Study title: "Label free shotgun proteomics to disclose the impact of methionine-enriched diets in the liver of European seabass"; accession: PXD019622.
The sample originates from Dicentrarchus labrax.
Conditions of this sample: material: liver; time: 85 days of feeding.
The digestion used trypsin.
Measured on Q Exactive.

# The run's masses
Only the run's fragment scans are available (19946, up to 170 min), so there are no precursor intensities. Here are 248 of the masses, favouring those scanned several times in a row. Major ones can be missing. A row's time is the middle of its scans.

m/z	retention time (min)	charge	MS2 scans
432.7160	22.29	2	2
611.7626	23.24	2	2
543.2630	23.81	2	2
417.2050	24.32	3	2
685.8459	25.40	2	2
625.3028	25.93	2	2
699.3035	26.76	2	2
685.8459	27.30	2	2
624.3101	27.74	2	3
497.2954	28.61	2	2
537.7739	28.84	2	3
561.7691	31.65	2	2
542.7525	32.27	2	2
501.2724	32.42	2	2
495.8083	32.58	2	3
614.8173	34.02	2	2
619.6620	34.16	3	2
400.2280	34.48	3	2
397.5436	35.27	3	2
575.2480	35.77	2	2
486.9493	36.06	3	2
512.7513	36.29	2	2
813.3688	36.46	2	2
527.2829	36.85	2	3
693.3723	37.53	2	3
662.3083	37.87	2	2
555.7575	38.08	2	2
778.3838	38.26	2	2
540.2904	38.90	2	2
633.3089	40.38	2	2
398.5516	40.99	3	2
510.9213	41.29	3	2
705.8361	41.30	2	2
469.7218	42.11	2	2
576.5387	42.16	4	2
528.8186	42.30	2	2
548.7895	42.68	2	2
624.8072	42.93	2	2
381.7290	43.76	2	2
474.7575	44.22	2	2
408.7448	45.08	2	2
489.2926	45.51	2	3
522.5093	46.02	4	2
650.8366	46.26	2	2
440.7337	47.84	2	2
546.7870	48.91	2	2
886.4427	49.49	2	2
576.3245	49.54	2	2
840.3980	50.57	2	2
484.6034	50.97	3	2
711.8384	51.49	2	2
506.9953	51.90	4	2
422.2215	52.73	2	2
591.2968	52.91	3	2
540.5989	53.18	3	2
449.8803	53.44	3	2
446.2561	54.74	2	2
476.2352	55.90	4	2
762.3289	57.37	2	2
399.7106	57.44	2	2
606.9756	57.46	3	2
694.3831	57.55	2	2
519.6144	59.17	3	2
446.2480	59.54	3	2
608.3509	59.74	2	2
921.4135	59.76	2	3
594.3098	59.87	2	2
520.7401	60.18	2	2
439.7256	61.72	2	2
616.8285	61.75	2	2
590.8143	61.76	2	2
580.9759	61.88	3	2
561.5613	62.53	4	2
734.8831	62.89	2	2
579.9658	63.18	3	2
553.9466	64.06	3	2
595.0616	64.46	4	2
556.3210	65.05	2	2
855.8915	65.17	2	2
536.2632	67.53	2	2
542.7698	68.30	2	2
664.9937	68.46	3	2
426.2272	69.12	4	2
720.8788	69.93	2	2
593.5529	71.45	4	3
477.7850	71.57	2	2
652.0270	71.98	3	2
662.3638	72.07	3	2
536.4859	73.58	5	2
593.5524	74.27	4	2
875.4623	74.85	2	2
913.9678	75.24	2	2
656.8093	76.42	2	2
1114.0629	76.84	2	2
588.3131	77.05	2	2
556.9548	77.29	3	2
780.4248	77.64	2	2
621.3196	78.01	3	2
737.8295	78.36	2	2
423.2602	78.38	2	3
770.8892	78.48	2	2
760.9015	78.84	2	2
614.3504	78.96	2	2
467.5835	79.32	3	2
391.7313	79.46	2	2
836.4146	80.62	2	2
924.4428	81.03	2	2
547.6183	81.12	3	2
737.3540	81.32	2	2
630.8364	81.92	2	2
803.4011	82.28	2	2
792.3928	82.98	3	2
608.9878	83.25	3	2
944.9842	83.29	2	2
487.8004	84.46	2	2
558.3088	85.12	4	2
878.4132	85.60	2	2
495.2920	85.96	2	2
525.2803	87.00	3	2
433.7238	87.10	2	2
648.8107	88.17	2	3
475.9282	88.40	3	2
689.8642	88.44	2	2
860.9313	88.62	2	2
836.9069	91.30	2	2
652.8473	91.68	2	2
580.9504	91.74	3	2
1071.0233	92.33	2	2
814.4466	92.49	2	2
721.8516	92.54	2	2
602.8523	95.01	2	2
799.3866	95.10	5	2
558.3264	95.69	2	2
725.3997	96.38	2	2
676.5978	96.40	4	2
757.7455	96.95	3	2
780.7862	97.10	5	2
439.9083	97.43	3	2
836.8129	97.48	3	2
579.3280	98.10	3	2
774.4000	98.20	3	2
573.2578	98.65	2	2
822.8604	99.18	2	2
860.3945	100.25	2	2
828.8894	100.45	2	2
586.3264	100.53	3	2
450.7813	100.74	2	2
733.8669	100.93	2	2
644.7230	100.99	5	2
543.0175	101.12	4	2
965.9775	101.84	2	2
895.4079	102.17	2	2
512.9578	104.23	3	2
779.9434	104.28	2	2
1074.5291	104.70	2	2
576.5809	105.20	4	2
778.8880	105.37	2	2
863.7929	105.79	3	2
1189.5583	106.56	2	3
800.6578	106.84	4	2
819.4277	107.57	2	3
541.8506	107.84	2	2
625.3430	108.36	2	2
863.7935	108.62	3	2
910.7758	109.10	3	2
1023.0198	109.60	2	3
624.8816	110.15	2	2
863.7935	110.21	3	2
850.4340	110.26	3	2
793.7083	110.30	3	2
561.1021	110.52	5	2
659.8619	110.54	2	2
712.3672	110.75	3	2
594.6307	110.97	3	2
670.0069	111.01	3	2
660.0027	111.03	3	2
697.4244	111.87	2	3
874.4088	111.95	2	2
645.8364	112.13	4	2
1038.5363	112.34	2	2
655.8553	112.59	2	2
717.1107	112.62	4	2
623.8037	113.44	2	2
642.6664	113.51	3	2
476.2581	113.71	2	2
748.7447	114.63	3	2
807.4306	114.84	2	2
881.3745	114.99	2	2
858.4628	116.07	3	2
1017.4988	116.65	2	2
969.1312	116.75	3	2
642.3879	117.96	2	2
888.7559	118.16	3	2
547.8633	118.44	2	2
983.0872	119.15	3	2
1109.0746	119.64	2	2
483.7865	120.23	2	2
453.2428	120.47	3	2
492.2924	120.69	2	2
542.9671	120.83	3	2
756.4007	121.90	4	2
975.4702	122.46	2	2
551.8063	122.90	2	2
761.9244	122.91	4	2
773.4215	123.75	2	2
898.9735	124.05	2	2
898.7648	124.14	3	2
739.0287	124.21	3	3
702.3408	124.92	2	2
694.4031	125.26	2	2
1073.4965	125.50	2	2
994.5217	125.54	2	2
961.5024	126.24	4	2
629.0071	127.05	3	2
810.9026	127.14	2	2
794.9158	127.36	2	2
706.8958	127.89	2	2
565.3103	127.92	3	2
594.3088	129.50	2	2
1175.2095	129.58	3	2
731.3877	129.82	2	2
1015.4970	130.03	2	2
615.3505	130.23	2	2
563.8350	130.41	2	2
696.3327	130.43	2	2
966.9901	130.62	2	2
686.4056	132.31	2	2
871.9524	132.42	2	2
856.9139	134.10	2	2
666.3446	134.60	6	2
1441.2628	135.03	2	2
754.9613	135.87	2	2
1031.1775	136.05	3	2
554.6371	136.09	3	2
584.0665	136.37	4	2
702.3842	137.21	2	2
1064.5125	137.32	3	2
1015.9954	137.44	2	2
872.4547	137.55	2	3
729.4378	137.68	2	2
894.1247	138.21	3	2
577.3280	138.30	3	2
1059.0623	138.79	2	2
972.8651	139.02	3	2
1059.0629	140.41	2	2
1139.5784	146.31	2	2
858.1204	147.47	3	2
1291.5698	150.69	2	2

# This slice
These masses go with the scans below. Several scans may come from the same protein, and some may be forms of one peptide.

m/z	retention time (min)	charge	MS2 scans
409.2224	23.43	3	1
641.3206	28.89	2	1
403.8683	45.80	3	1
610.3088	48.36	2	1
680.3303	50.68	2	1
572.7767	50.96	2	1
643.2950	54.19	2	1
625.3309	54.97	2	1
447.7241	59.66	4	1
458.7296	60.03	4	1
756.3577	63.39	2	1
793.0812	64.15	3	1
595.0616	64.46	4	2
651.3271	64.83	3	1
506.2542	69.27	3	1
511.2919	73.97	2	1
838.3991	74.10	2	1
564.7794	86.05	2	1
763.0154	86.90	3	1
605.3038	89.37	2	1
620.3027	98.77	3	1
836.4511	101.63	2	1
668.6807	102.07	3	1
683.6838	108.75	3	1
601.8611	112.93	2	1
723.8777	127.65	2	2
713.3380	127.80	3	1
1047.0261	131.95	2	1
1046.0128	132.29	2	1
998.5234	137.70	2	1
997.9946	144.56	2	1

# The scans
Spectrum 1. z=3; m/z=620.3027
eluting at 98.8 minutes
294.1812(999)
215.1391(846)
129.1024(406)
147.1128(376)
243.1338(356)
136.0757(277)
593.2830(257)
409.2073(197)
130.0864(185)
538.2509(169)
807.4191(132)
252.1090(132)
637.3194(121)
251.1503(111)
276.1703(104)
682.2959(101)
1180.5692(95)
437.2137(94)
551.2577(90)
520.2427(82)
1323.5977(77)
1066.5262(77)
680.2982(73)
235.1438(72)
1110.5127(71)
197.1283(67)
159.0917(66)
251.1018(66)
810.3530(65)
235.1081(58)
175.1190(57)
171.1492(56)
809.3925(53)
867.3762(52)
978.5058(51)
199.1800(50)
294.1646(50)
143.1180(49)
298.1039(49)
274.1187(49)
Sequences that fit: no confident match

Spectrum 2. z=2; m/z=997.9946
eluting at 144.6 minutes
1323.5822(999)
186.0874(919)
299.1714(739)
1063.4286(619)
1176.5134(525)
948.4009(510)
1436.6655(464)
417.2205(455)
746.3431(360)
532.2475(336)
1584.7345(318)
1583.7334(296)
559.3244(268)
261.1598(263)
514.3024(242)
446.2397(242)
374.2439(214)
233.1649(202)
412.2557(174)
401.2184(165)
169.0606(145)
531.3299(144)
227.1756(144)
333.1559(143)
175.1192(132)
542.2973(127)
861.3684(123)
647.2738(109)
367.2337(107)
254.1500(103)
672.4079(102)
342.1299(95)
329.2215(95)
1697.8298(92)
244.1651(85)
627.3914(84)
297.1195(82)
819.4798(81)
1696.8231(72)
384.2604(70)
Sequences that fit: {"GQILFIFIDSDVDDNQR": 0.99}
Fragment ions: 175.1192 y1; 417.2205 y3; 532.2475 y4; 647.2738 y5; 746.3431 y6; 861.3684 y7; 948.4009 y8; 1063.4286 y9; 1176.5134 y10; 1323.5822 y11; 1436.6655 y12; 1583.7334 y13; 1696.8231 y14; 186.0874 b2; 299.1714 b3; 412.2557 b4; 559.3244 b5; 672.4079 b6; 819.4798 b7; 169.0606 b2-NH3; 542.2973 b5-NH3; 384.2604 a4; 531.3299 a5; 227.1756 internal-IL; 233.1649 internal-LF-CO; 261.1598 internal-LF; 374.2439 internal-ILF; 1584.7345 y13 isotope; 1697.8298 y14 isotope

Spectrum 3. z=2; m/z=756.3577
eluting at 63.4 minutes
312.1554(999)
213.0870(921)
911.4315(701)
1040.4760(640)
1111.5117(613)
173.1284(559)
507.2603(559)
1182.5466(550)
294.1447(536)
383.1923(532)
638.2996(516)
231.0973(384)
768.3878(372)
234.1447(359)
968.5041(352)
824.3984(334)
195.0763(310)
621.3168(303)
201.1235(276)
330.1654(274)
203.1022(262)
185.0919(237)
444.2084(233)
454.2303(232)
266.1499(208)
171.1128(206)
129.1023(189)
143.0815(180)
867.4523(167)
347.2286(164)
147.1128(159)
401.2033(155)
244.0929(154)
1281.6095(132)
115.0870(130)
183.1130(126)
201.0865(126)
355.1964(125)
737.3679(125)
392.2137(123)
Sequences that fit: {"ETVAAESSVMC[+57.0215]LSK": 0.99}
Fragment ions: 147.1128 y1; 234.1447 y2; 347.2286 y3; 507.2603 y4; 638.2996 y5; 737.3679 y6; 824.3984 y7; 911.4315 y8; 1040.4760 y9; 1111.5117 y10; 1182.5466 y11; 1281.6095 y12; 231.0973 b2; 330.1654 b3; 401.2033 b4; 129.1023 y1-H2O; 213.0870 b2-H2O; 312.1554 b3-H2O; 383.1923 b4-H2O; 454.2303 b5-H2O; 203.1022 a2; 115.0870 internal-AA-CO; 143.0815 internal-AA; 171.1128 internal-VA; 173.1284 internal-TV-CO; 183.1130 internal-TV-H2O; 201.0865 internal-AE; 201.1235 internal-TV

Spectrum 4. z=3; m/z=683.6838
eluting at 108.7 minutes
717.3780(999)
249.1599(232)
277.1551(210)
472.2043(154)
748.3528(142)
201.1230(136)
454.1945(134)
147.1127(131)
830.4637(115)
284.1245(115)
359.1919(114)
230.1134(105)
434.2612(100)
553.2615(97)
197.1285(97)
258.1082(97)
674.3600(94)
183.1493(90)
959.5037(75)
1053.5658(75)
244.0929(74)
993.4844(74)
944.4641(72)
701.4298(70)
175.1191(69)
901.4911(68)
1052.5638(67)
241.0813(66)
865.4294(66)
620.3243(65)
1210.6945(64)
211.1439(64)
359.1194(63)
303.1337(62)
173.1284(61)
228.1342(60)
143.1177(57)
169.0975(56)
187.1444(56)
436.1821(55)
Sequences that fit: {"LYLDQDLTQELPADSTVK": 0.90}
Fragment ions: 147.1127 y1; 434.2612 y4; 620.3243 y6; 717.3780 y7; 359.1919 y7²⁺; 830.4637 y8; 959.5037 y9; 277.1551 b2; 748.3528 b6; 944.4641 b8-H2O; 249.1599 a2; 169.0975 internal-PA; 173.1284 internal-TV-CO; 183.1493 internal-LP-CO; 201.1230 internal-TV; 211.1439 internal-LP; 230.1134 internal-TQ; 244.0929 internal-DQ; 258.1082 internal-QE; 284.1245 internal-PAD; 359.1194 internal-DQD; 472.2043 internal-LDQD

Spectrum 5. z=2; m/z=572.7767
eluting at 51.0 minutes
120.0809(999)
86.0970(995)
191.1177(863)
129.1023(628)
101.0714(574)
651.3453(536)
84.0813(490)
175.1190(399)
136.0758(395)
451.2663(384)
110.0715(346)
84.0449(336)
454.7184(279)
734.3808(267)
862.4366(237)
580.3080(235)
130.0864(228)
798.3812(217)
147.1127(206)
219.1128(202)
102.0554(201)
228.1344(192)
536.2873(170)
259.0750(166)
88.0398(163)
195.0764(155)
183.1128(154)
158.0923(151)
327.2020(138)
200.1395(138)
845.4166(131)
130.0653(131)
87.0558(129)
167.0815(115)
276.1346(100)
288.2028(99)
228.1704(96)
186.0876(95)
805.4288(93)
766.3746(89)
Sequences that fit: {"AFQM[+15.9949]AEYLR": 0.99}
Fragment ions: 175.1190 y1; 288.2028 y2; 451.2663 y3; 580.3080 y4; 651.3453 y5; 798.3812 y6; 219.1128 b2; 158.0923 y1-NH3; 734.3808 y6-CH4SO; 862.4366 y7-CH4SO; 454.7184 y7-H2O²⁺; 191.1177 a2; 276.1346 internal-FQ; 84.0449 immonium E-H2O; 86.0970 immonium L/I; 101.0714 immonium Q; 102.0554 immonium E; 120.0809 immonium F; 136.0758 immonium Y

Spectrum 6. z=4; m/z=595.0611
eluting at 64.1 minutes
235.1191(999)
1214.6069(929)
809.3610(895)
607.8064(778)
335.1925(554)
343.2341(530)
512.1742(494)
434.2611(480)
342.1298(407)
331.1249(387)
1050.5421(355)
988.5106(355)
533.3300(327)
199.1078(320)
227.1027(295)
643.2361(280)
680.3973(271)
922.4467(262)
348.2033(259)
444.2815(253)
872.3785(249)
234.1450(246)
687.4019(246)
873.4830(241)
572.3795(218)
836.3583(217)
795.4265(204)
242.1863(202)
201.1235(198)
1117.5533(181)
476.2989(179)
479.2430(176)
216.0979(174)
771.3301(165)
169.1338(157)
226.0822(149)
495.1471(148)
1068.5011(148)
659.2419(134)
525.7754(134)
Sequences that fit: {"LKPHLMSQDIPEDWDKTPVK": 0.99}
Fragment ions: 343.2341 y3; 444.2815 y4; 572.3795 y5; 687.4019 y6; 873.4830 y7; 988.5106 y8; 1117.5533 y9; 1214.6069 y10; 607.8064 y10²⁺; 242.1863 b2; 476.2989 b4; 1050.5421 b9; 525.7754 b9²⁺; 331.1249 internal-SQD; 342.1298 internal-PED; 348.2033 internal-PHL; 479.2430 internal-PHLM; 643.2361 internal-PEDWD; 771.3301 internal-PEDWDK

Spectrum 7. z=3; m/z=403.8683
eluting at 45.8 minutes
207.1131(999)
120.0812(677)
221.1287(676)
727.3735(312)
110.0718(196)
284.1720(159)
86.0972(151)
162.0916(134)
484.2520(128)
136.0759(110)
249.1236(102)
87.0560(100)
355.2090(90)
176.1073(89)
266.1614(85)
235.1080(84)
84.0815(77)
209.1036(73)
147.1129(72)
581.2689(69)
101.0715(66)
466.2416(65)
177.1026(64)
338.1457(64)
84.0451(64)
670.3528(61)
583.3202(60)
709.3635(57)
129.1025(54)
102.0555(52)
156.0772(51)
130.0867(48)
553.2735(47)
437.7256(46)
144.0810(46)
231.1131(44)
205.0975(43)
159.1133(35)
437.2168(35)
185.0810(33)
Sequences that fit: {"SFTFGSVEAHK": 0.99}
Fragment ions: 147.1129 y1; 284.1720 y2; 355.2090 y3; 484.2520 y4; 583.3202 y5; 670.3528 y6; 727.3735 y7; 437.7256 y8²⁺; 235.1080 b2; 129.1025 y1-H2O; 130.0867 y1-NH3; 266.1614 y2-H2O; 466.2416 y4-H2O; 709.3635 y7-H2O; 553.2735 y10-NH3²⁺; 207.1131 a2; 177.1026 internal-FG-CO; 205.0975 internal-FG; 209.1036 internal-AH; 221.1287 internal-FT-CO; 231.1131 internal-FT-H2O; 249.1236 internal-FT; 338.1457 internal-EAH; 437.2168 internal-VEAH; 84.0451 immonium E-H2O; 84.0815 immonium K-NH3; 102.0555 immonium E; 110.0718 immonium H; 120.0812 immonium F

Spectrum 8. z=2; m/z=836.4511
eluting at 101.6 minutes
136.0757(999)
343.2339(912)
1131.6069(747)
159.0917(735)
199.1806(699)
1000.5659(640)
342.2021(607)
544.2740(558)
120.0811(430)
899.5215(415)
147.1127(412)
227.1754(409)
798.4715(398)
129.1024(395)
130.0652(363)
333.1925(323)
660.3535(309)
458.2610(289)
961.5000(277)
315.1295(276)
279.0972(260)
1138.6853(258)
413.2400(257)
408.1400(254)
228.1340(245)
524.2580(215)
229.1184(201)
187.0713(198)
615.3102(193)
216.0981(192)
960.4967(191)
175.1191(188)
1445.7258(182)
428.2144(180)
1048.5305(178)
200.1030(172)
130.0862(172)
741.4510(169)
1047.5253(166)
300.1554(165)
Sequences that fit: {"LLDAQMTTGGIIDPVK": 0.99}
Fragment ions: 147.1127 y1; 343.2339 y3; 458.2610 y4; 741.4510 y7; 798.4715 y8; 899.5215 y9; 1000.5659 y10; 1131.6069 y11; 1445.7258 y14; 227.1754 b2; 342.2021 b3; 413.2400 b4; 129.1024 y1-H2O; 130.0862 y1-NH3; 199.1806 a2; 187.0713 internal-DA; 200.1030 internal-AQ; 216.0981 internal-TGG; 228.1340 internal-GGI; 229.1184 internal-LD; 300.1554 internal-LDA; 315.1295 internal-DAQ; 428.2144 internal-LDAQ

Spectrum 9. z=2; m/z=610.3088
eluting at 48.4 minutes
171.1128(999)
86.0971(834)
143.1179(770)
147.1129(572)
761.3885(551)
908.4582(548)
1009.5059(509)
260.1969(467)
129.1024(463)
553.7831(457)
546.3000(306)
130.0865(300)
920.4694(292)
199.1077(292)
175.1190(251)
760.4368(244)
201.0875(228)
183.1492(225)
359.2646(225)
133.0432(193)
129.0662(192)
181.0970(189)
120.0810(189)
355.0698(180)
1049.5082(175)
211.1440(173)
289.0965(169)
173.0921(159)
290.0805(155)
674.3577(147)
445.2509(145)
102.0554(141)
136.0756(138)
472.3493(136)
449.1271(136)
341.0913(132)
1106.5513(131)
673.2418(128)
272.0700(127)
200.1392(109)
Sequences that fit: {"VAEC[+57.0215]C[+57.0215]QLVLK": 0.90}
Fragment ions: 147.1129 y1; 260.1969 y2; 359.2646 y3; 472.3493 y4; 760.4368 y6; 920.4694 y7; 1049.5082 y8; 171.1128 b2; 129.1024 y1-H2O; 130.0865 y1-NH3; 143.1179 a2; 173.0921 internal-AE-CO; 201.0875 internal-AE; 272.0700 internal-EC[+57.0215]-H2O; 289.0965 internal-C[+57.0215]Q; 290.0805 internal-EC[+57.0215]; 449.1271 internal-C[+57.0215]C[+57.0215]Q; 86.0971 immonium L/I; 102.0554 immonium E; 133.0432 immonium C(cam)

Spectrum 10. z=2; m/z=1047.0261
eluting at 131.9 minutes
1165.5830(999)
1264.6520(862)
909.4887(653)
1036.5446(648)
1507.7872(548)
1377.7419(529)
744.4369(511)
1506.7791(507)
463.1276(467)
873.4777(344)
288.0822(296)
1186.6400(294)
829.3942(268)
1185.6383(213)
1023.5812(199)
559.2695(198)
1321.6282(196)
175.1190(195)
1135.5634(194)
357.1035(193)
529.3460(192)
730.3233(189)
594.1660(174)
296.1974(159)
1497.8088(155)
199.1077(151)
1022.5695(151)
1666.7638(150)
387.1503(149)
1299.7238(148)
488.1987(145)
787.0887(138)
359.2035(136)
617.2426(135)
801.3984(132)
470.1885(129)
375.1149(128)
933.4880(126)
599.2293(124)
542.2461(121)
Sequences that fit: {"VN[+0.9840]GDSIELVEYEGSAAGLIR": 0.95}
Fragment ions: 175.1190 y1; 529.3460 y5; 744.4369 y8; 873.4777 y9; 1036.5446 y10; 1165.5830 y11; 1264.6520 y12; 1377.7419 y13; 1506.7791 y14; 387.1503 b4; 829.3942 b8; 801.3984 a8; 288.0822 internal-N[+0.9840]GD; 375.1149 internal-N[+0.9840]GDS; 1507.7872 y14 isotope

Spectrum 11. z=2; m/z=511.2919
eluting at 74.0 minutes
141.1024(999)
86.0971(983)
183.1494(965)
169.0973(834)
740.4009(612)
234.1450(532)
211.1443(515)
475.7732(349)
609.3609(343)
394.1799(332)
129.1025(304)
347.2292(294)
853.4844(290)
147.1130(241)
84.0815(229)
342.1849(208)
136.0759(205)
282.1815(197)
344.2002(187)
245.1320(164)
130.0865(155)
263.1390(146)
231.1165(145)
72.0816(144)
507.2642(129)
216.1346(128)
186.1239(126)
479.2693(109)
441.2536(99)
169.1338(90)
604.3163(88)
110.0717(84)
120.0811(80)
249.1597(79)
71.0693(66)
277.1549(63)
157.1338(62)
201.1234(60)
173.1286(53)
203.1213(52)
Sequences that fit: {"APLMVYISK": 0.99}
Fragment ions: 147.1130 y1; 234.1450 y2; 347.2292 y3; 609.3609 y5; 740.4009 y6; 853.4844 y7; 475.7732 y8²⁺; 169.0973 b2; 282.1815 b3; 129.1025 y1-H2O; 130.0865 y1-NH3; 216.1346 y2-H2O; 141.1024 a2; 173.1286 internal-IS-CO; 183.1494 internal-PL-CO; 201.1234 internal-IS; 203.1213 internal-MV-CO; 211.1443 internal-PL; 231.1165 internal-MV; 245.1320 internal-LM; 249.1597 internal-YI-CO; 263.1390 internal-VY; 277.1549 internal-YI; 342.1849 internal-PLM; 344.2002 internal-LMV; 394.1799 internal-MVY; 441.2536 internal-PLMV; 507.2642 internal-LMVY; 604.3163 internal-PLMVY; 72.0816 immonium V; 84.0815 immonium K-NH3; 86.0971 immonium L/I; 136.0759 immonium Y

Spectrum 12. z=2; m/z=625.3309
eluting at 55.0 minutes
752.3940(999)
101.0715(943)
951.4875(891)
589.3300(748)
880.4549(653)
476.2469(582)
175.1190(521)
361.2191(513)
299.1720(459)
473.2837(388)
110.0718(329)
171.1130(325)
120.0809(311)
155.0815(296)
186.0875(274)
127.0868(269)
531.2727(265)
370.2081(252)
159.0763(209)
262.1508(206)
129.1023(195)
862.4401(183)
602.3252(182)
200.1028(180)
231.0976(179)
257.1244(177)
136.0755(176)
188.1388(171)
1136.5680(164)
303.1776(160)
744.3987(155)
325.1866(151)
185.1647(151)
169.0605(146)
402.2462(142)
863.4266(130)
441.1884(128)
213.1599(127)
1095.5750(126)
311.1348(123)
Sequences that fit: {"LGQAQYLDVSR": 0.99}
Fragment ions: 175.1190 y1; 262.1508 y2; 361.2191 y3; 476.2469 y4; 589.3300 y5; 752.3940 y6; 880.4549 y7; 951.4875 y8; 1136.5680 y10; 171.1130 b2; 299.1720 b3; 370.2081 b4; 862.4401 y7-H2O; 863.4266 y7-NH3; 531.2727 y9-H2O²⁺; 186.0875 internal-GQ; 200.1028 internal-QA; 257.1244 internal-GQA; 101.0715 immonium Q; 136.0755 immonium Y

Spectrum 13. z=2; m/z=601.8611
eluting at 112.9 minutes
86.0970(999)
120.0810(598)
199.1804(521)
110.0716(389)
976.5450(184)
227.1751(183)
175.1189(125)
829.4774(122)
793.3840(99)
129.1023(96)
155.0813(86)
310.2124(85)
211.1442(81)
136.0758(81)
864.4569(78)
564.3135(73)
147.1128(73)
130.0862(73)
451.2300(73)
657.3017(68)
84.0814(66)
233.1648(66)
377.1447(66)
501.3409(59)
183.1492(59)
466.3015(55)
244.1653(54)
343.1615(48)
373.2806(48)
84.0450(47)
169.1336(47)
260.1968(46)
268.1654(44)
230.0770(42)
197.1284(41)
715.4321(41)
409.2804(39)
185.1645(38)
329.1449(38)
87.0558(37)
Sequences that fit: {"LLFNDVQILK": 0.99}
Fragment ions: 147.1128 y1; 260.1968 y2; 373.2806 y3; 501.3409 y4; 715.4321 y6; 829.4774 y7; 976.5450 y8; 227.1751 b2; 129.1023 y1-H2O; 130.0862 y1-NH3; 199.1804 a2; 230.0770 internal-ND; 329.1449 internal-NDV; 343.1615 internal-DVQ; 377.1447 internal-FND; 84.0450 immonium Q-NH3; 84.0814 immonium K-NH3; 86.0970 immonium L/I; 87.0558 immonium N; 120.0810 immonium F

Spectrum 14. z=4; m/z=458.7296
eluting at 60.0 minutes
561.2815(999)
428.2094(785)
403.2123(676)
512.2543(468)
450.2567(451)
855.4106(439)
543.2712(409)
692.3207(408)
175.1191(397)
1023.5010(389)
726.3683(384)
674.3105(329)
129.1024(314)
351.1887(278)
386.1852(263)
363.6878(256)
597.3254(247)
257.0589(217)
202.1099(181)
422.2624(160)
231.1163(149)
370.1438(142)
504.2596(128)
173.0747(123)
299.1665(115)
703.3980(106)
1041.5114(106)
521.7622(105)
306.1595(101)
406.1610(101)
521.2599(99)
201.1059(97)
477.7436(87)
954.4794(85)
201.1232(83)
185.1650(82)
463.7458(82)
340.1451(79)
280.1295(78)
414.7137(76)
Sequences that fit: {"RGHVFEEVSVMGTPMR": 0.99}
Fragment ions: 175.1191 y1; 306.1595 y2; 403.2123 y3; 202.1099 y3²⁺; 504.2596 y4; 561.2815 y5; 692.3207 y6; 351.1887 b3; 450.2567 b4; 597.3254 b5; 299.1665 b5²⁺; 726.3683 b6; 363.6878 b6²⁺; 855.4106 b7; 428.2094 b7²⁺; 954.4794 b8; 477.7436 b8²⁺; 1041.5114 b9; 521.2599 b9²⁺; 386.1852 y3-NH3; 543.2712 y5-H2O; 674.3105 y6-H2O; 1023.5010 b9-H2O; 512.2543 b9-H2O²⁺; 422.2624 a4; 231.1163 internal-VM; 406.1610 internal-FEE; 521.7622 b9²⁺ isotope

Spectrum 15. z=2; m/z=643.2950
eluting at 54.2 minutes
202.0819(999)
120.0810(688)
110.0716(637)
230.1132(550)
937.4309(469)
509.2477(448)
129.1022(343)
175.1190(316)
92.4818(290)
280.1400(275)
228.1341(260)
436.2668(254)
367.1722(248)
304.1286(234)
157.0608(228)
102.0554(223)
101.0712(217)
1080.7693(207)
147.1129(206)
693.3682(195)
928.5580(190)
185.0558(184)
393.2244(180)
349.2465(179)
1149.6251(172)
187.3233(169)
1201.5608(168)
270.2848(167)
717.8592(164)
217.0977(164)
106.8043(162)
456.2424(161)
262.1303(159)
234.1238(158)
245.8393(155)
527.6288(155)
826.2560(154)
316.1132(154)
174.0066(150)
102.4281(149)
Sequences that fit: {"SNFDEALAAHPN": 0.99}
Fragment ions: 230.1132 y2; 367.1722 y3; 509.2477 y5; 693.3682 y7; 937.4309 y9; 202.0819 b2; 185.0558 b2-NH3; 280.1400 internal-AAH; 316.1132 internal-DEA; 393.2244 internal-LAAH; 102.0554 immonium E; 110.0716 immonium H; 120.0810 immonium F

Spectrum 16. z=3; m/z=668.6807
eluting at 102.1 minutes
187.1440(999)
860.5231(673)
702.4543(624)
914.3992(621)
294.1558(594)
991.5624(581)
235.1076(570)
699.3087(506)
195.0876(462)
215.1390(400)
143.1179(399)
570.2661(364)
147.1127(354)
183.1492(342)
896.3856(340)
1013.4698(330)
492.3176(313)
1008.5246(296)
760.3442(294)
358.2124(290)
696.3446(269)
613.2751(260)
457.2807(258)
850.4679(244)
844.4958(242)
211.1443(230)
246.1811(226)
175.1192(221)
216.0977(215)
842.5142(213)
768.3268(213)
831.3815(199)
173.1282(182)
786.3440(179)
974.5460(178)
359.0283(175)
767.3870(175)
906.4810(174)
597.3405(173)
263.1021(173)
Sequences that fit: {"GHVFEESQVMGTPIFVVK": 0.99}
Fragment ions: 147.1127 y1; 246.1811 y2; 173.1282 y3²⁺; 492.3176 y4; 702.4543 y6; 860.5231 y8; 991.5624 y9; 195.0876 b2; 294.1558 b3; 570.2661 b5; 699.3087 b6; 786.3440 b7; 914.3992 b8; 1013.4698 b9; 842.5142 y8-H2O; 974.5460 y9-NH3; 768.3268 b7-H2O; 896.3856 b8-H2O; 183.1492 internal-PI-CO; 211.1443 internal-PI; 216.0977 internal-SQ; 358.2124 internal-PIF; 457.2807 internal-PIFV

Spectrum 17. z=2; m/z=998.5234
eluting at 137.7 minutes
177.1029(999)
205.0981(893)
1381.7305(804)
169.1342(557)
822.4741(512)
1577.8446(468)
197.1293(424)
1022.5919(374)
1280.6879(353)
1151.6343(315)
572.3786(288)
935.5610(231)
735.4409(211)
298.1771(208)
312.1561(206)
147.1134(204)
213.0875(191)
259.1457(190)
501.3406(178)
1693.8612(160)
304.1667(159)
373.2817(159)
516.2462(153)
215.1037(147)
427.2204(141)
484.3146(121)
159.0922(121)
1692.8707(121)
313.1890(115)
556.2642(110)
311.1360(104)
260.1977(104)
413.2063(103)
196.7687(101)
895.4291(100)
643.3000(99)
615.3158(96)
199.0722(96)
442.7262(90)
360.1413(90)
Sequences that fit: {"GFVDPVTEESLSYAQLLK": 0.90}
Fragment ions: 147.1134 y1; 260.1977 y2; 373.2817 y3; 501.3406 y4; 572.3786 y5; 735.4409 y6; 822.4741 y7; 935.5610 y8; 1022.5919 y9; 1151.6343 y10; 1280.6879 y11; 1381.7305 y12; 1577.8446 y14; 1692.8707 y15; 205.0981 b2; 304.1667 b3; 516.2462 b5; 615.3158 b6; 484.3146 y4-NH3; 177.1029 a2; 169.1342 internal-PV-CO; 197.1293 internal-PV; 213.0875 internal-DP; 215.1037 internal-VD; 298.1771 internal-PVT; 312.1561 internal-VDP; 313.1890 internal-AQL; 360.1413 internal-TEE; 413.2063 internal-DPVT; 427.2204 internal-PVTE; 556.2642 internal-PVTEE; 643.3000 internal-PVTEES; 1693.8612 y15 isotope

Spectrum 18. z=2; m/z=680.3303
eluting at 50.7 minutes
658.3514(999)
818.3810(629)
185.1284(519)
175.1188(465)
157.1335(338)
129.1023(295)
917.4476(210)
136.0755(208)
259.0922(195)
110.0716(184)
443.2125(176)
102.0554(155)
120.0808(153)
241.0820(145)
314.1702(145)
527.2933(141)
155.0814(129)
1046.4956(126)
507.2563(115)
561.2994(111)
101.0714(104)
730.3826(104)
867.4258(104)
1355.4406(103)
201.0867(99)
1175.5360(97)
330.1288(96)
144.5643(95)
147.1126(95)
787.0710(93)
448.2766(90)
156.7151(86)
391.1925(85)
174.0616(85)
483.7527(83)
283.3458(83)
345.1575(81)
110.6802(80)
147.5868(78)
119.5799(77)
Sequences that fit: {"LAEEVC[+57.0215]PGITDR": 0.99}
Fragment ions: 175.1188 y1; 391.1925 y3; 561.2994 y5; 658.3514 y6; 818.3810 y7; 917.4476 y8; 1046.4956 y9; 1175.5360 y10; 185.1284 b2; 314.1702 b3; 443.2125 b4; 157.1335 a2; 155.0814 internal-PG; 201.0867 internal-AE; 241.0820 internal-EE-H2O; 259.0922 internal-EE; 330.1288 internal-AEE; 102.0554 immonium E

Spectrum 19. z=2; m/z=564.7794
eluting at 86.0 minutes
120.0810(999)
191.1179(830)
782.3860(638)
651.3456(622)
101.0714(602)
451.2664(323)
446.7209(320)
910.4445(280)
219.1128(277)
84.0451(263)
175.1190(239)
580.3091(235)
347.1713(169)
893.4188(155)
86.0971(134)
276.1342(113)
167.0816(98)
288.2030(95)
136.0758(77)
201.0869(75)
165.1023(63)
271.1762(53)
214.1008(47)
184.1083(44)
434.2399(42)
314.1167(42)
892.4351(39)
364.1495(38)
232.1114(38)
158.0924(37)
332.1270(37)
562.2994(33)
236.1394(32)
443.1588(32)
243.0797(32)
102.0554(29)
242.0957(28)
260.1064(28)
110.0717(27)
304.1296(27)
Against scan 5, this peptide measures about 15.99 Da lighter. The peaks in common include that scan's b2, y1, y2, y3, y4 and y5. Shifted by that mass: scan 5's y6 to 782.3860.
Sequences that fit: {"AFQMAEYLR": 0.99}
Fragment ions: 175.1190 y1; 288.2030 y2; 451.2664 y3; 580.3091 y4; 651.3456 y5; 782.3860 y6; 910.4445 y7; 219.1128 b2; 347.1713 b3; 158.0924 y1-NH3; 271.1762 y2-NH3; 434.2399 y3-NH3; 562.2994 y4-H2O; 892.4351 y7-H2O; 893.4188 y7-NH3; 446.7209 y7-H2O²⁺; 191.1179 a2; 201.0869 internal-AE; 232.1114 internal-QM-CO; 260.1064 internal-QM; 276.1342 internal-FQ; 314.1167 internal-MAE-H2O; 332.1270 internal-MAE; 364.1495 internal-AEY; 84.0451 immonium E-H2O; 86.0971 immonium L/I; 101.0714 immonium Q; 102.0554 immonium E; 120.0810 immonium F; 136.0758 immonium Y

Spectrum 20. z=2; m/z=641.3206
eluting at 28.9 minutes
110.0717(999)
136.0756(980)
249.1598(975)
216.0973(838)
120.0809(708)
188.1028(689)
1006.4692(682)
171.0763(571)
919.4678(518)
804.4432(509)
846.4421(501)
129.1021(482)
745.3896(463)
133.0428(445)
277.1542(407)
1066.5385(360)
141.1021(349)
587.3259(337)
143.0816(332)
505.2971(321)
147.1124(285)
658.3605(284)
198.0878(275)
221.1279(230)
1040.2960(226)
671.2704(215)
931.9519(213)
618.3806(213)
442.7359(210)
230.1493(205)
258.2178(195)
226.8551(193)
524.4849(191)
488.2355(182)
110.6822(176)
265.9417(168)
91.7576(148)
Sequences that fit: {"NTFDGELTKEK": 0.99}
Fragment ions: 147.1124 y1; 505.2971 y4; 618.3806 y5; 804.4432 y7; 919.4678 y8; 1066.5385 y9; 216.0973 b2; 129.1021 y1-H2O; 198.0878 b2-H2O; 188.1028 a2; 120.0809 immonium F
Probably co-isolated: YIC[+57.0215]TSAAVQNR (2+), giving 277.1542 b2; 587.3259 y5; 658.3605 y6; 745.3896 y7; 846.4421 y8; 1006.4692 y9

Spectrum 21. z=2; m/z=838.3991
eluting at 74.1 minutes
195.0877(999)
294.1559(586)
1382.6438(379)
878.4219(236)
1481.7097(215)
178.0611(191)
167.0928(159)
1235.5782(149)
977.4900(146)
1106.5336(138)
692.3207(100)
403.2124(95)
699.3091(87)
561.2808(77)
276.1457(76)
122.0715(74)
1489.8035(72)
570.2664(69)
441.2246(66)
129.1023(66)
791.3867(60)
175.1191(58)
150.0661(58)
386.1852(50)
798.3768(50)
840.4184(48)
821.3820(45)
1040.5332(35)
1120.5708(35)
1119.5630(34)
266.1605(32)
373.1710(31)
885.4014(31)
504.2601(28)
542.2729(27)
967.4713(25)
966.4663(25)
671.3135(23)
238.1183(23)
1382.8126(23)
Compared with scan 14, the neutral mass is about 156.11 Da lighter. Recurring here: that scan's y1, y3, y4, y5 and y6. Shifted by that mass: that scan's b3 to 195.0877 (b2 here), b4 to 294.1559 (b3 here), b5 to 441.2246 (b4 here), b6 to 570.2664 (b5 here), b7 to 699.3091 (b6 here).
Sequences that fit: {"GHVFEEVSVMGTPMR": 0.99}
Fragment ions: 175.1191 y1; 403.2124 y3; 504.2601 y4; 561.2808 y5; 692.3207 y6; 791.3867 y7; 878.4219 y8; 977.4900 y9; 1106.5336 y10; 1235.5782 y11; 1382.6438 y12; 1481.7097 y13; 195.0877 b2; 294.1559 b3; 441.2246 b4; 570.2664 b5; 699.3091 b6; 798.3768 b7; 885.4014 b8; 386.1852 y3-NH3; 276.1457 b3-H2O; 966.4663 b9-H2O; 167.0928 a2; 266.1605 a3; 542.2729 a5; 671.3135 a6; 967.4713 b9-H2O isotope

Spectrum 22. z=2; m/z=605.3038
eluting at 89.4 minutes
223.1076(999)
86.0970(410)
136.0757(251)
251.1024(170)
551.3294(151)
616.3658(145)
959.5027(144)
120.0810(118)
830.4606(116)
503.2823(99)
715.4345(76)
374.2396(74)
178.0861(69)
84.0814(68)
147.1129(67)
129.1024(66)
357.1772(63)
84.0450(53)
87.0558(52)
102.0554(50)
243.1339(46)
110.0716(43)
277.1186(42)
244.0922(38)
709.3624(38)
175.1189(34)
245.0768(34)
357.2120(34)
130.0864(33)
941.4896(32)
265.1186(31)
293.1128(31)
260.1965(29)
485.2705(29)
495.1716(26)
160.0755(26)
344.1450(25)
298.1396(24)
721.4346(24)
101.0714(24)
Sequences that fit: {"SYEDVLENIK": 0.99}
Fragment ions: 147.1129 y1; 260.1965 y2; 374.2396 y3; 503.2823 y4; 616.3658 y5; 715.4345 y6; 830.4606 y7; 959.5027 y8; 251.1024 b2; 495.1716 b4; 129.1024 y1-H2O; 130.0864 y1-NH3; 357.2120 y3-NH3; 485.2705 y4-H2O; 941.4896 y8-H2O; 223.1076 a2; 243.1339 internal-LE; 244.0922 internal-EN; 245.0768 internal-ED; 265.1186 internal-YE-CO; 293.1128 internal-YE; 344.1450 internal-EDV; 357.1772 internal-LEN; 84.0450 immonium E-H2O; 84.0814 immonium K-NH3; 86.0970 immonium L/I; 87.0558 immonium N; 102.0554 immonium E; 136.0757 immonium Y

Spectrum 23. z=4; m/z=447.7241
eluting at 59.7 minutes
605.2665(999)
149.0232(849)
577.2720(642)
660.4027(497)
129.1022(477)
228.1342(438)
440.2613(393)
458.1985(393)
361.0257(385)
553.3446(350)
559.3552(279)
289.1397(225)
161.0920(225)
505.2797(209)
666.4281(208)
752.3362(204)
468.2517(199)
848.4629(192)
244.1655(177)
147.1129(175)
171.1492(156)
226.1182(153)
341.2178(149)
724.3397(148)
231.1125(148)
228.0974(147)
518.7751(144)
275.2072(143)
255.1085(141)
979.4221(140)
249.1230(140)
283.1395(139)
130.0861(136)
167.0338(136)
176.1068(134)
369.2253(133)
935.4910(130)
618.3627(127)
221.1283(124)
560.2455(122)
Sequences that fit: {"DREGFFTSGMTLGNKK": 0.99}
Fragment ions: 147.1129 y1; 275.2072 y2; 559.3552 y5; 660.4027 y6; 848.4629 y8; 935.4910 y9; 468.2517 y9²⁺; 518.7751 y10²⁺; 458.1985 b4; 605.2665 b5; 752.3362 b6; 129.1022 y1-H2O; 130.0861 y1-NH3; 255.1085 b2-NH3; 979.4221 b9-H2O; 577.2720 a5; 724.3397 a6

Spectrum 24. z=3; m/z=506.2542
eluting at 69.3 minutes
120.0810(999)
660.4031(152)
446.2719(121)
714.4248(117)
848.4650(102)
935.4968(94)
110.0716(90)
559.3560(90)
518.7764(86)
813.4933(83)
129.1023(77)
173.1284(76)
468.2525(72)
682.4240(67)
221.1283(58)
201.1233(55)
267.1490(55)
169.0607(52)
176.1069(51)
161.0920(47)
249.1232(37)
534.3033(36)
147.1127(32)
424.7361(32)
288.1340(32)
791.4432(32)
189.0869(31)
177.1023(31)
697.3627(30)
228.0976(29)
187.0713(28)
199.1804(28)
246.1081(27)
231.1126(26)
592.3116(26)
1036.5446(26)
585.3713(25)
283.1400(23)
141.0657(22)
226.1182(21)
Compared with scan 23, the neutral mass is about 271.13 Da lighter. The peaks in common include scan 23's y1, y5, y6, y8, y9, y9²⁺ and y10²⁺. Moved by the same mass: scan 23's b4 to 187.0713 (b2 here).
Sequences that fit: {"EGFFTSGMTLGNKK": 0.99}
Fragment ions: 147.1127 y1; 446.2719 y4; 559.3560 y5; 660.4031 y6; 791.4432 y7; 848.4650 y8; 424.7361 y8²⁺; 935.4968 y9; 468.2525 y9²⁺; 1036.5446 y10; 518.7764 y10²⁺; 592.3116 y11²⁺; 187.0713 b2; 129.1023 y1-H2O; 169.0607 b2-H2O; 161.0920 internal-TS-CO; 189.0869 internal-TS; 221.1283 internal-FT-CO; 228.0976 internal-TSG-H2O; 231.1126 internal-FT-H2O; 246.1081 internal-TSG; 249.1232 internal-FT; 120.0810 immonium F

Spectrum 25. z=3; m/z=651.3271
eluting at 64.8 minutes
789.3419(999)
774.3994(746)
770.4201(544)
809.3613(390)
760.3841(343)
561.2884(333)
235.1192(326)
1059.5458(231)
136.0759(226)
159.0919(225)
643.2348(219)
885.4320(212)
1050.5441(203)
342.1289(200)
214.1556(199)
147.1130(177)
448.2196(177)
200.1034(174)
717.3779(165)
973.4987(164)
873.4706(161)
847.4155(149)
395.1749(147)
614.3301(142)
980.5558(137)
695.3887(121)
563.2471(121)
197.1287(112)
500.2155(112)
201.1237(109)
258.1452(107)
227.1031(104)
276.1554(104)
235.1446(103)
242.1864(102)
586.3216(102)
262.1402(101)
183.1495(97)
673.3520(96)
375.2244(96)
Relative to scan 6, this peptide measures about 425.26 Da lighter. Shared peaks include scan 6's b2 and b9. Moved by the same mass, divided by the ion's charge: that scan's y6 to 262.1402 (y2 here), y7 to 448.2196 (y3 here), y8 to 563.2471 (y4 here), y10 to 789.3419 (y6 here), y10²⁺ to 395.1749 (y6²⁺ here).
Sequences that fit: {"LKPHLMSQDIPEDWDK": 0.90}
Fragment ions: 147.1130 y1; 262.1402 y2; 448.2196 y3; 563.2471 y4; 789.3419 y6; 395.1749 y6²⁺; 242.1864 b2; 1050.5441 b9; 342.1289 internal-PED; 643.2348 internal-PEDWD; 159.0919 immonium W

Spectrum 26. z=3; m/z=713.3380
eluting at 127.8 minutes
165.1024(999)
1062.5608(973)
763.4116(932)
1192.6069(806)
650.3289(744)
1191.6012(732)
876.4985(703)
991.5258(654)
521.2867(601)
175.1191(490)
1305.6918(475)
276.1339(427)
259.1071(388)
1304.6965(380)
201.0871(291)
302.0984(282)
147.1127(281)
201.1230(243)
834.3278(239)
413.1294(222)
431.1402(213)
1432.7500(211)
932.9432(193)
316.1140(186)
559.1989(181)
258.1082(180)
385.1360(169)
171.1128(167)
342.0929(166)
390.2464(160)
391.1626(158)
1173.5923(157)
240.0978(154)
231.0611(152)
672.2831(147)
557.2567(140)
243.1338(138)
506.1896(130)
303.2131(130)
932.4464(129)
Sequences that fit: {"FQDDAEQLEADLLEMSKR": 0.99}
Fragment ions: 175.1191 y1; 303.2131 y2; 390.2464 y3; 521.2867 y4; 650.3289 y5; 763.4116 y6; 876.4985 y7; 991.5258 y8; 1062.5608 y9; 1191.6012 y10; 1304.6965 y11; 1432.7500 y12; 276.1339 b2; 391.1626 b3; 506.1896 b4; 834.3278 b7; 1173.5923 y10-H2O; 259.1071 b2-NH3; 201.0871 internal-AE; 231.0611 internal-DD; 240.0978 internal-EQ-H2O; 243.1338 internal-LE; 258.1082 internal-EQ; 302.0984 internal-DDA; 316.1140 internal-DAE; 431.1402 internal-DDAE; 1192.6069 y10 isotope; 1305.6918 y11 isotope

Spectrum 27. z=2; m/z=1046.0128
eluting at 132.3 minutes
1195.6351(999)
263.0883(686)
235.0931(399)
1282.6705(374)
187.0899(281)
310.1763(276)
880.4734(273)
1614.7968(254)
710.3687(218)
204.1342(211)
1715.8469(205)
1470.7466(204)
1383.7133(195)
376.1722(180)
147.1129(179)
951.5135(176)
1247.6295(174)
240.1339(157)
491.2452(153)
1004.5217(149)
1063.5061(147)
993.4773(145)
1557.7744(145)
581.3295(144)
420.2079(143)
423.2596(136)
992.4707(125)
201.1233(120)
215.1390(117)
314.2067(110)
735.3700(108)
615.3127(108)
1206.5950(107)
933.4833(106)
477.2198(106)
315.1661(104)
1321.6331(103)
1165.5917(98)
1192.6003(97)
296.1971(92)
Sequences that fit: {"MMLTGSSTSPFAGIESAIYK": 0.99}
Fragment ions: 147.1129 y1; 310.1763 y2; 423.2596 y3; 581.3295 y5; 710.3687 y6; 880.4734 y8; 951.5135 y9; 1195.6351 y11; 1282.6705 y12; 1383.7133 y13; 1470.7466 y14; 1557.7744 y15; 1614.7968 y16; 1715.8469 y17; 263.0883 b2; 376.1722 b3; 477.2198 b4; 235.0931 a2; 215.1390 internal-LT; 615.3127 internal-PFAGIE

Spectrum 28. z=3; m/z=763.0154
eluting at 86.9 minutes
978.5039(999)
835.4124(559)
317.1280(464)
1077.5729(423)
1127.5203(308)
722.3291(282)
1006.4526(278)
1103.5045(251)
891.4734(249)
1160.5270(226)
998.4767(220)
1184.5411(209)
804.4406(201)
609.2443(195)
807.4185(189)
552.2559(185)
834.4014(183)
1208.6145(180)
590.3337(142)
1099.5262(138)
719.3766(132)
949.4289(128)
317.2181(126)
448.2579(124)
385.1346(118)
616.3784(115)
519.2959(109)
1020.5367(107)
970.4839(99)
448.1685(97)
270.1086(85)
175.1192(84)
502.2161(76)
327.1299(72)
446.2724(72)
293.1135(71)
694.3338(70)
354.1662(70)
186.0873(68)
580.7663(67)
Sequences that fit: {"YRC[+57.0215]ELLYEGPGDDEAAMGIK": 0.99}
Fragment ions: 317.2181 y3; 448.2579 y4; 519.2959 y5; 590.3337 y6; 719.3766 y7; 834.4014 y8; 949.4289 y9; 1006.4526 y10; 1103.5045 y11; 552.2559 y11²⁺; 1160.5270 y12; 580.7663 y12²⁺; 609.2443 b4; 722.3291 b5; 835.4124 b6; 998.4767 b7; 1127.5203 b8; 1184.5411 b9; 694.3338 a5; 807.4185 a6; 970.4839 a7; 1099.5262 a8; 270.1086 internal-PGD; 293.1135 internal-YE; 327.1299 internal-GPGD; 385.1346 internal-PGDD
Probably co-isolated: MGQMVSSGMGLALSR (2+), giving 175.1192 y1; 317.1280 b3; 446.2724 y4; 448.1685 b4; 616.3784 y6; 804.4406 y8; 891.4734 y9; 978.5039 y10; 1077.5729 y11; 1208.6145 y12

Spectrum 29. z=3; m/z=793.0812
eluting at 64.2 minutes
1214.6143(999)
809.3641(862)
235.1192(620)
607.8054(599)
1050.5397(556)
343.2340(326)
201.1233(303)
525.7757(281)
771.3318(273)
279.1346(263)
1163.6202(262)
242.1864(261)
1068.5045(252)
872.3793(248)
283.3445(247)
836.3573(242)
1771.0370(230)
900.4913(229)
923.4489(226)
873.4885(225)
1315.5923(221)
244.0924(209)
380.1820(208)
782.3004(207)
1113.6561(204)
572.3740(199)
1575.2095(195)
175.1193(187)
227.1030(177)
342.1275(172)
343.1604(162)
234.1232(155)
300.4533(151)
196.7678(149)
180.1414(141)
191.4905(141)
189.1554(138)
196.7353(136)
The same neutral mass as scan 6, at another charge and at about the same time. Shared peaks include that scan's b2, b9, b9²⁺, y3, y5, y7, y10 and y10²⁺.
Sequences that fit: {"LKPHLMSQDIPEDWDKTPVK": 0.90}
Fragment ions: 343.2340 y3; 572.3740 y5; 873.4885 y7; 1214.6143 y10; 607.8054 y10²⁺; 1068.5045 y18²⁺; 242.1864 b2; 1050.5397 b9; 525.7757 b9²⁺; 1163.6202 b10; 342.1275 internal-PED; 771.3318 internal-PEDWDK

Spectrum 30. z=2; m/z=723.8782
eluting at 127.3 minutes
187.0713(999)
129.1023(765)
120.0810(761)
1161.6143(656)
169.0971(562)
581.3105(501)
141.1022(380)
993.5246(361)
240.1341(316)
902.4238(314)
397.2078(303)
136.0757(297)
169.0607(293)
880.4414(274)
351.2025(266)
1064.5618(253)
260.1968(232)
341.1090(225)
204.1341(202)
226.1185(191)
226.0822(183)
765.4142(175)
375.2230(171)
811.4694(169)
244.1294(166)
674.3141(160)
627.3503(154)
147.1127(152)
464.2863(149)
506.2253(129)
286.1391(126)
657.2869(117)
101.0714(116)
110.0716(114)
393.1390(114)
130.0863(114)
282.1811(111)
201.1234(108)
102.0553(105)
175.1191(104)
Sequences that fit: {"EGVPALDNYLDKL": 0.99}
Fragment ions: 260.1968 y2; 375.2230 y3; 765.4142 y6; 880.4414 y7; 993.5246 y8; 1064.5618 y9; 1161.6143 y10; 581.3105 y10²⁺; 187.0713 b2; 286.1391 b3; 169.0607 b2-H2O; 102.0553 a1; 141.1022 internal-PA-CO; 169.0971 internal-PA; 244.1294 internal-DK; 282.1811 internal-PAL; 393.1390 internal-DNY; 397.2078 internal-PALD; 506.2253 internal-LDNY; 674.3141 internal-PALDNY; 136.0757 immonium Y

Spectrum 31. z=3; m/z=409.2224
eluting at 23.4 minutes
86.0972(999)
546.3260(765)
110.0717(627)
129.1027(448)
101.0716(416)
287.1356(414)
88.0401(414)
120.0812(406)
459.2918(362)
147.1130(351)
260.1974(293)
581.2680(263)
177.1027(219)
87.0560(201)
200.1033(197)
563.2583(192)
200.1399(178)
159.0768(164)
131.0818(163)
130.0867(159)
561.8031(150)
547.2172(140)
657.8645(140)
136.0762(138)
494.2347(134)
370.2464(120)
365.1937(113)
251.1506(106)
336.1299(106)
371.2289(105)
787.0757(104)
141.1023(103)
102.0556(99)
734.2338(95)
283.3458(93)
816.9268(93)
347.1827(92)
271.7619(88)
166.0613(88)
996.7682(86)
Sequences that fit: {"NIHESVSAQIK": 0.99}
Fragment ions: 147.1130 y1; 260.1974 y2; 459.2918 y4; 546.3260 y5; 365.1937 b3; 494.2347 b4; 581.2680 b5; 129.1027 y1-H2O; 130.0867 y1-NH3; 370.2464 y3-H2O; 371.2289 y3-NH3; 347.1827 b3-H2O; 563.2583 b5-H2O; 87.0560 a1; 200.1399 a2; 131.0818 internal-SA-CO; 159.0768 internal-SA; 200.1033 internal-AQ; 251.1506 internal-IH; 287.1356 internal-SAQ; 86.0972 immonium L/I; 101.0716 immonium Q; 102.0556 immonium E; 110.0717 immonium H

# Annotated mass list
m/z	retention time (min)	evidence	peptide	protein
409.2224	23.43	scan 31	NIHESVSAQIK	camk1b
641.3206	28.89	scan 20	NTFDGELTKEK	PDI
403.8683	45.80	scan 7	SFTFGSVEAHK	dpp3
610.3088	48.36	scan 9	VAEC[+57.0215]C[+57.0215]QLVLK	Phospholipase A-2-activating protein (A0A8C4HY94)
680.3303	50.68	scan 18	LAEEVC[+57.0215]PGITDR	stk26
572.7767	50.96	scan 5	AFQM[+15.9949]AEYLR	Profilin (A0A8C4E2W3)
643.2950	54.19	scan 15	SNFDEALAAHPN	PDI
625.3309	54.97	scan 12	LGQAQYLDVSR	pafah1b2
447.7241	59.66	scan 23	DREGFFTSGMTLGNKK	Profilin (A0A8C4E2W3)
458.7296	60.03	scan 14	RGHVFEEVSVMGTPMR	Elongation factor 2 (A0A8C4GKB0)
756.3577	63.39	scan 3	ETVAAESSVMC[+57.0215]LSK	Elongation factor 2 (A0A8C4GKB0)
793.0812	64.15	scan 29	LKPHLMSQDIPEDWDKTPVK	PDI
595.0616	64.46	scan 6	LKPHLMSQDIPEDWDKTPVK	PDI
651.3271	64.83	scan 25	LKPHLMSQDIPEDWDK	PDI
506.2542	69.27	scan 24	EGFFTSGMTLGNKK	Profilin (A0A8C4E2W3)
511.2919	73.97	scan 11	APLMVYISK	Elongation factor 2 (A0A8C4GKB0)
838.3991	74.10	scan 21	GHVFEEVSVMGTPMR	Elongation factor 2 (A0A8C4GKB0)
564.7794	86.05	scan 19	AFQMAEYLR	Profilin (A0A8C4E2W3)
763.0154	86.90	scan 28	YRC[+57.0215]ELLYEGPGDDEAAMGIK	Elongation factor 2 (A0A8C4GKB0)
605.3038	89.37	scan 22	SYEDVLENIK	Sulfurtransferase (A0A8C4DVB8)
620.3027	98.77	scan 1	no label	-
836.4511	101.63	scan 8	LLDAQMTTGGIIDPVK	plecb
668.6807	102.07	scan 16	GHVFEESQVMGTPIFVVK	a variant or close relative of Elongation factor 2 (A0A8C4GKB0)
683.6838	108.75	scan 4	LYLDQDLTQELPADSTVK	iars1
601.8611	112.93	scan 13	LLFNDVQILK	plecb
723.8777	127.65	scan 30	EGVPALDNYLDKL	Elongation factor 2 (A0A8C4GKB0)
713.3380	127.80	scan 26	FQDDAEQLEADLLEMSKR	dpp3
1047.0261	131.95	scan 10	VN[+0.9840]GDSIELVEYEGSAAGLIR	dpp3
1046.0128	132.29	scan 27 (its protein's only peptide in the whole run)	MMLTGSSTSPFAGIESAIYK	tmem38b (rests on one peptide)
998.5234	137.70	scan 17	GFVDPVTEESLSYAQLLK	plecb
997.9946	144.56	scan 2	GQILFIFIDSDVDDNQR	PDI

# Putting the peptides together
- Scans 2, 6, 15, 20, 25 and 29: 5 peptides of Protein disulfide-isomerase (PDI, U3LS30). These scans cover residues 30-41, 212-222, 282-298 and 349-368 of its 513 residues.
- Scans 3, 11, 14, 16, 21, 28 and 30: 7 peptides of Elongation factor 2 (LOC127349691, A0A8C4GKB0) or of its close relatives.
- Scans 5, 19, 23 and 24: 3 peptides of Profilin (LOC127349888, A0A8C4E2W3). These scans cover residues 54-69 and 127-135 of its 139 residues.
- Scans 7, 10 and 26: 3 peptides of Dipeptidyl peptidase 3 (dpp3, A0A8C4DG59). These scans cover residues 342-352, 737-756 and 762-779 of its 785 residues.
- Scans 8, 13 and 17: 3 peptides of Plectin b (plecb, A0A8C4DZ82). These scans cover residues 1589-1598, 4264-4279 and 4971-4988 of its 5660 residues.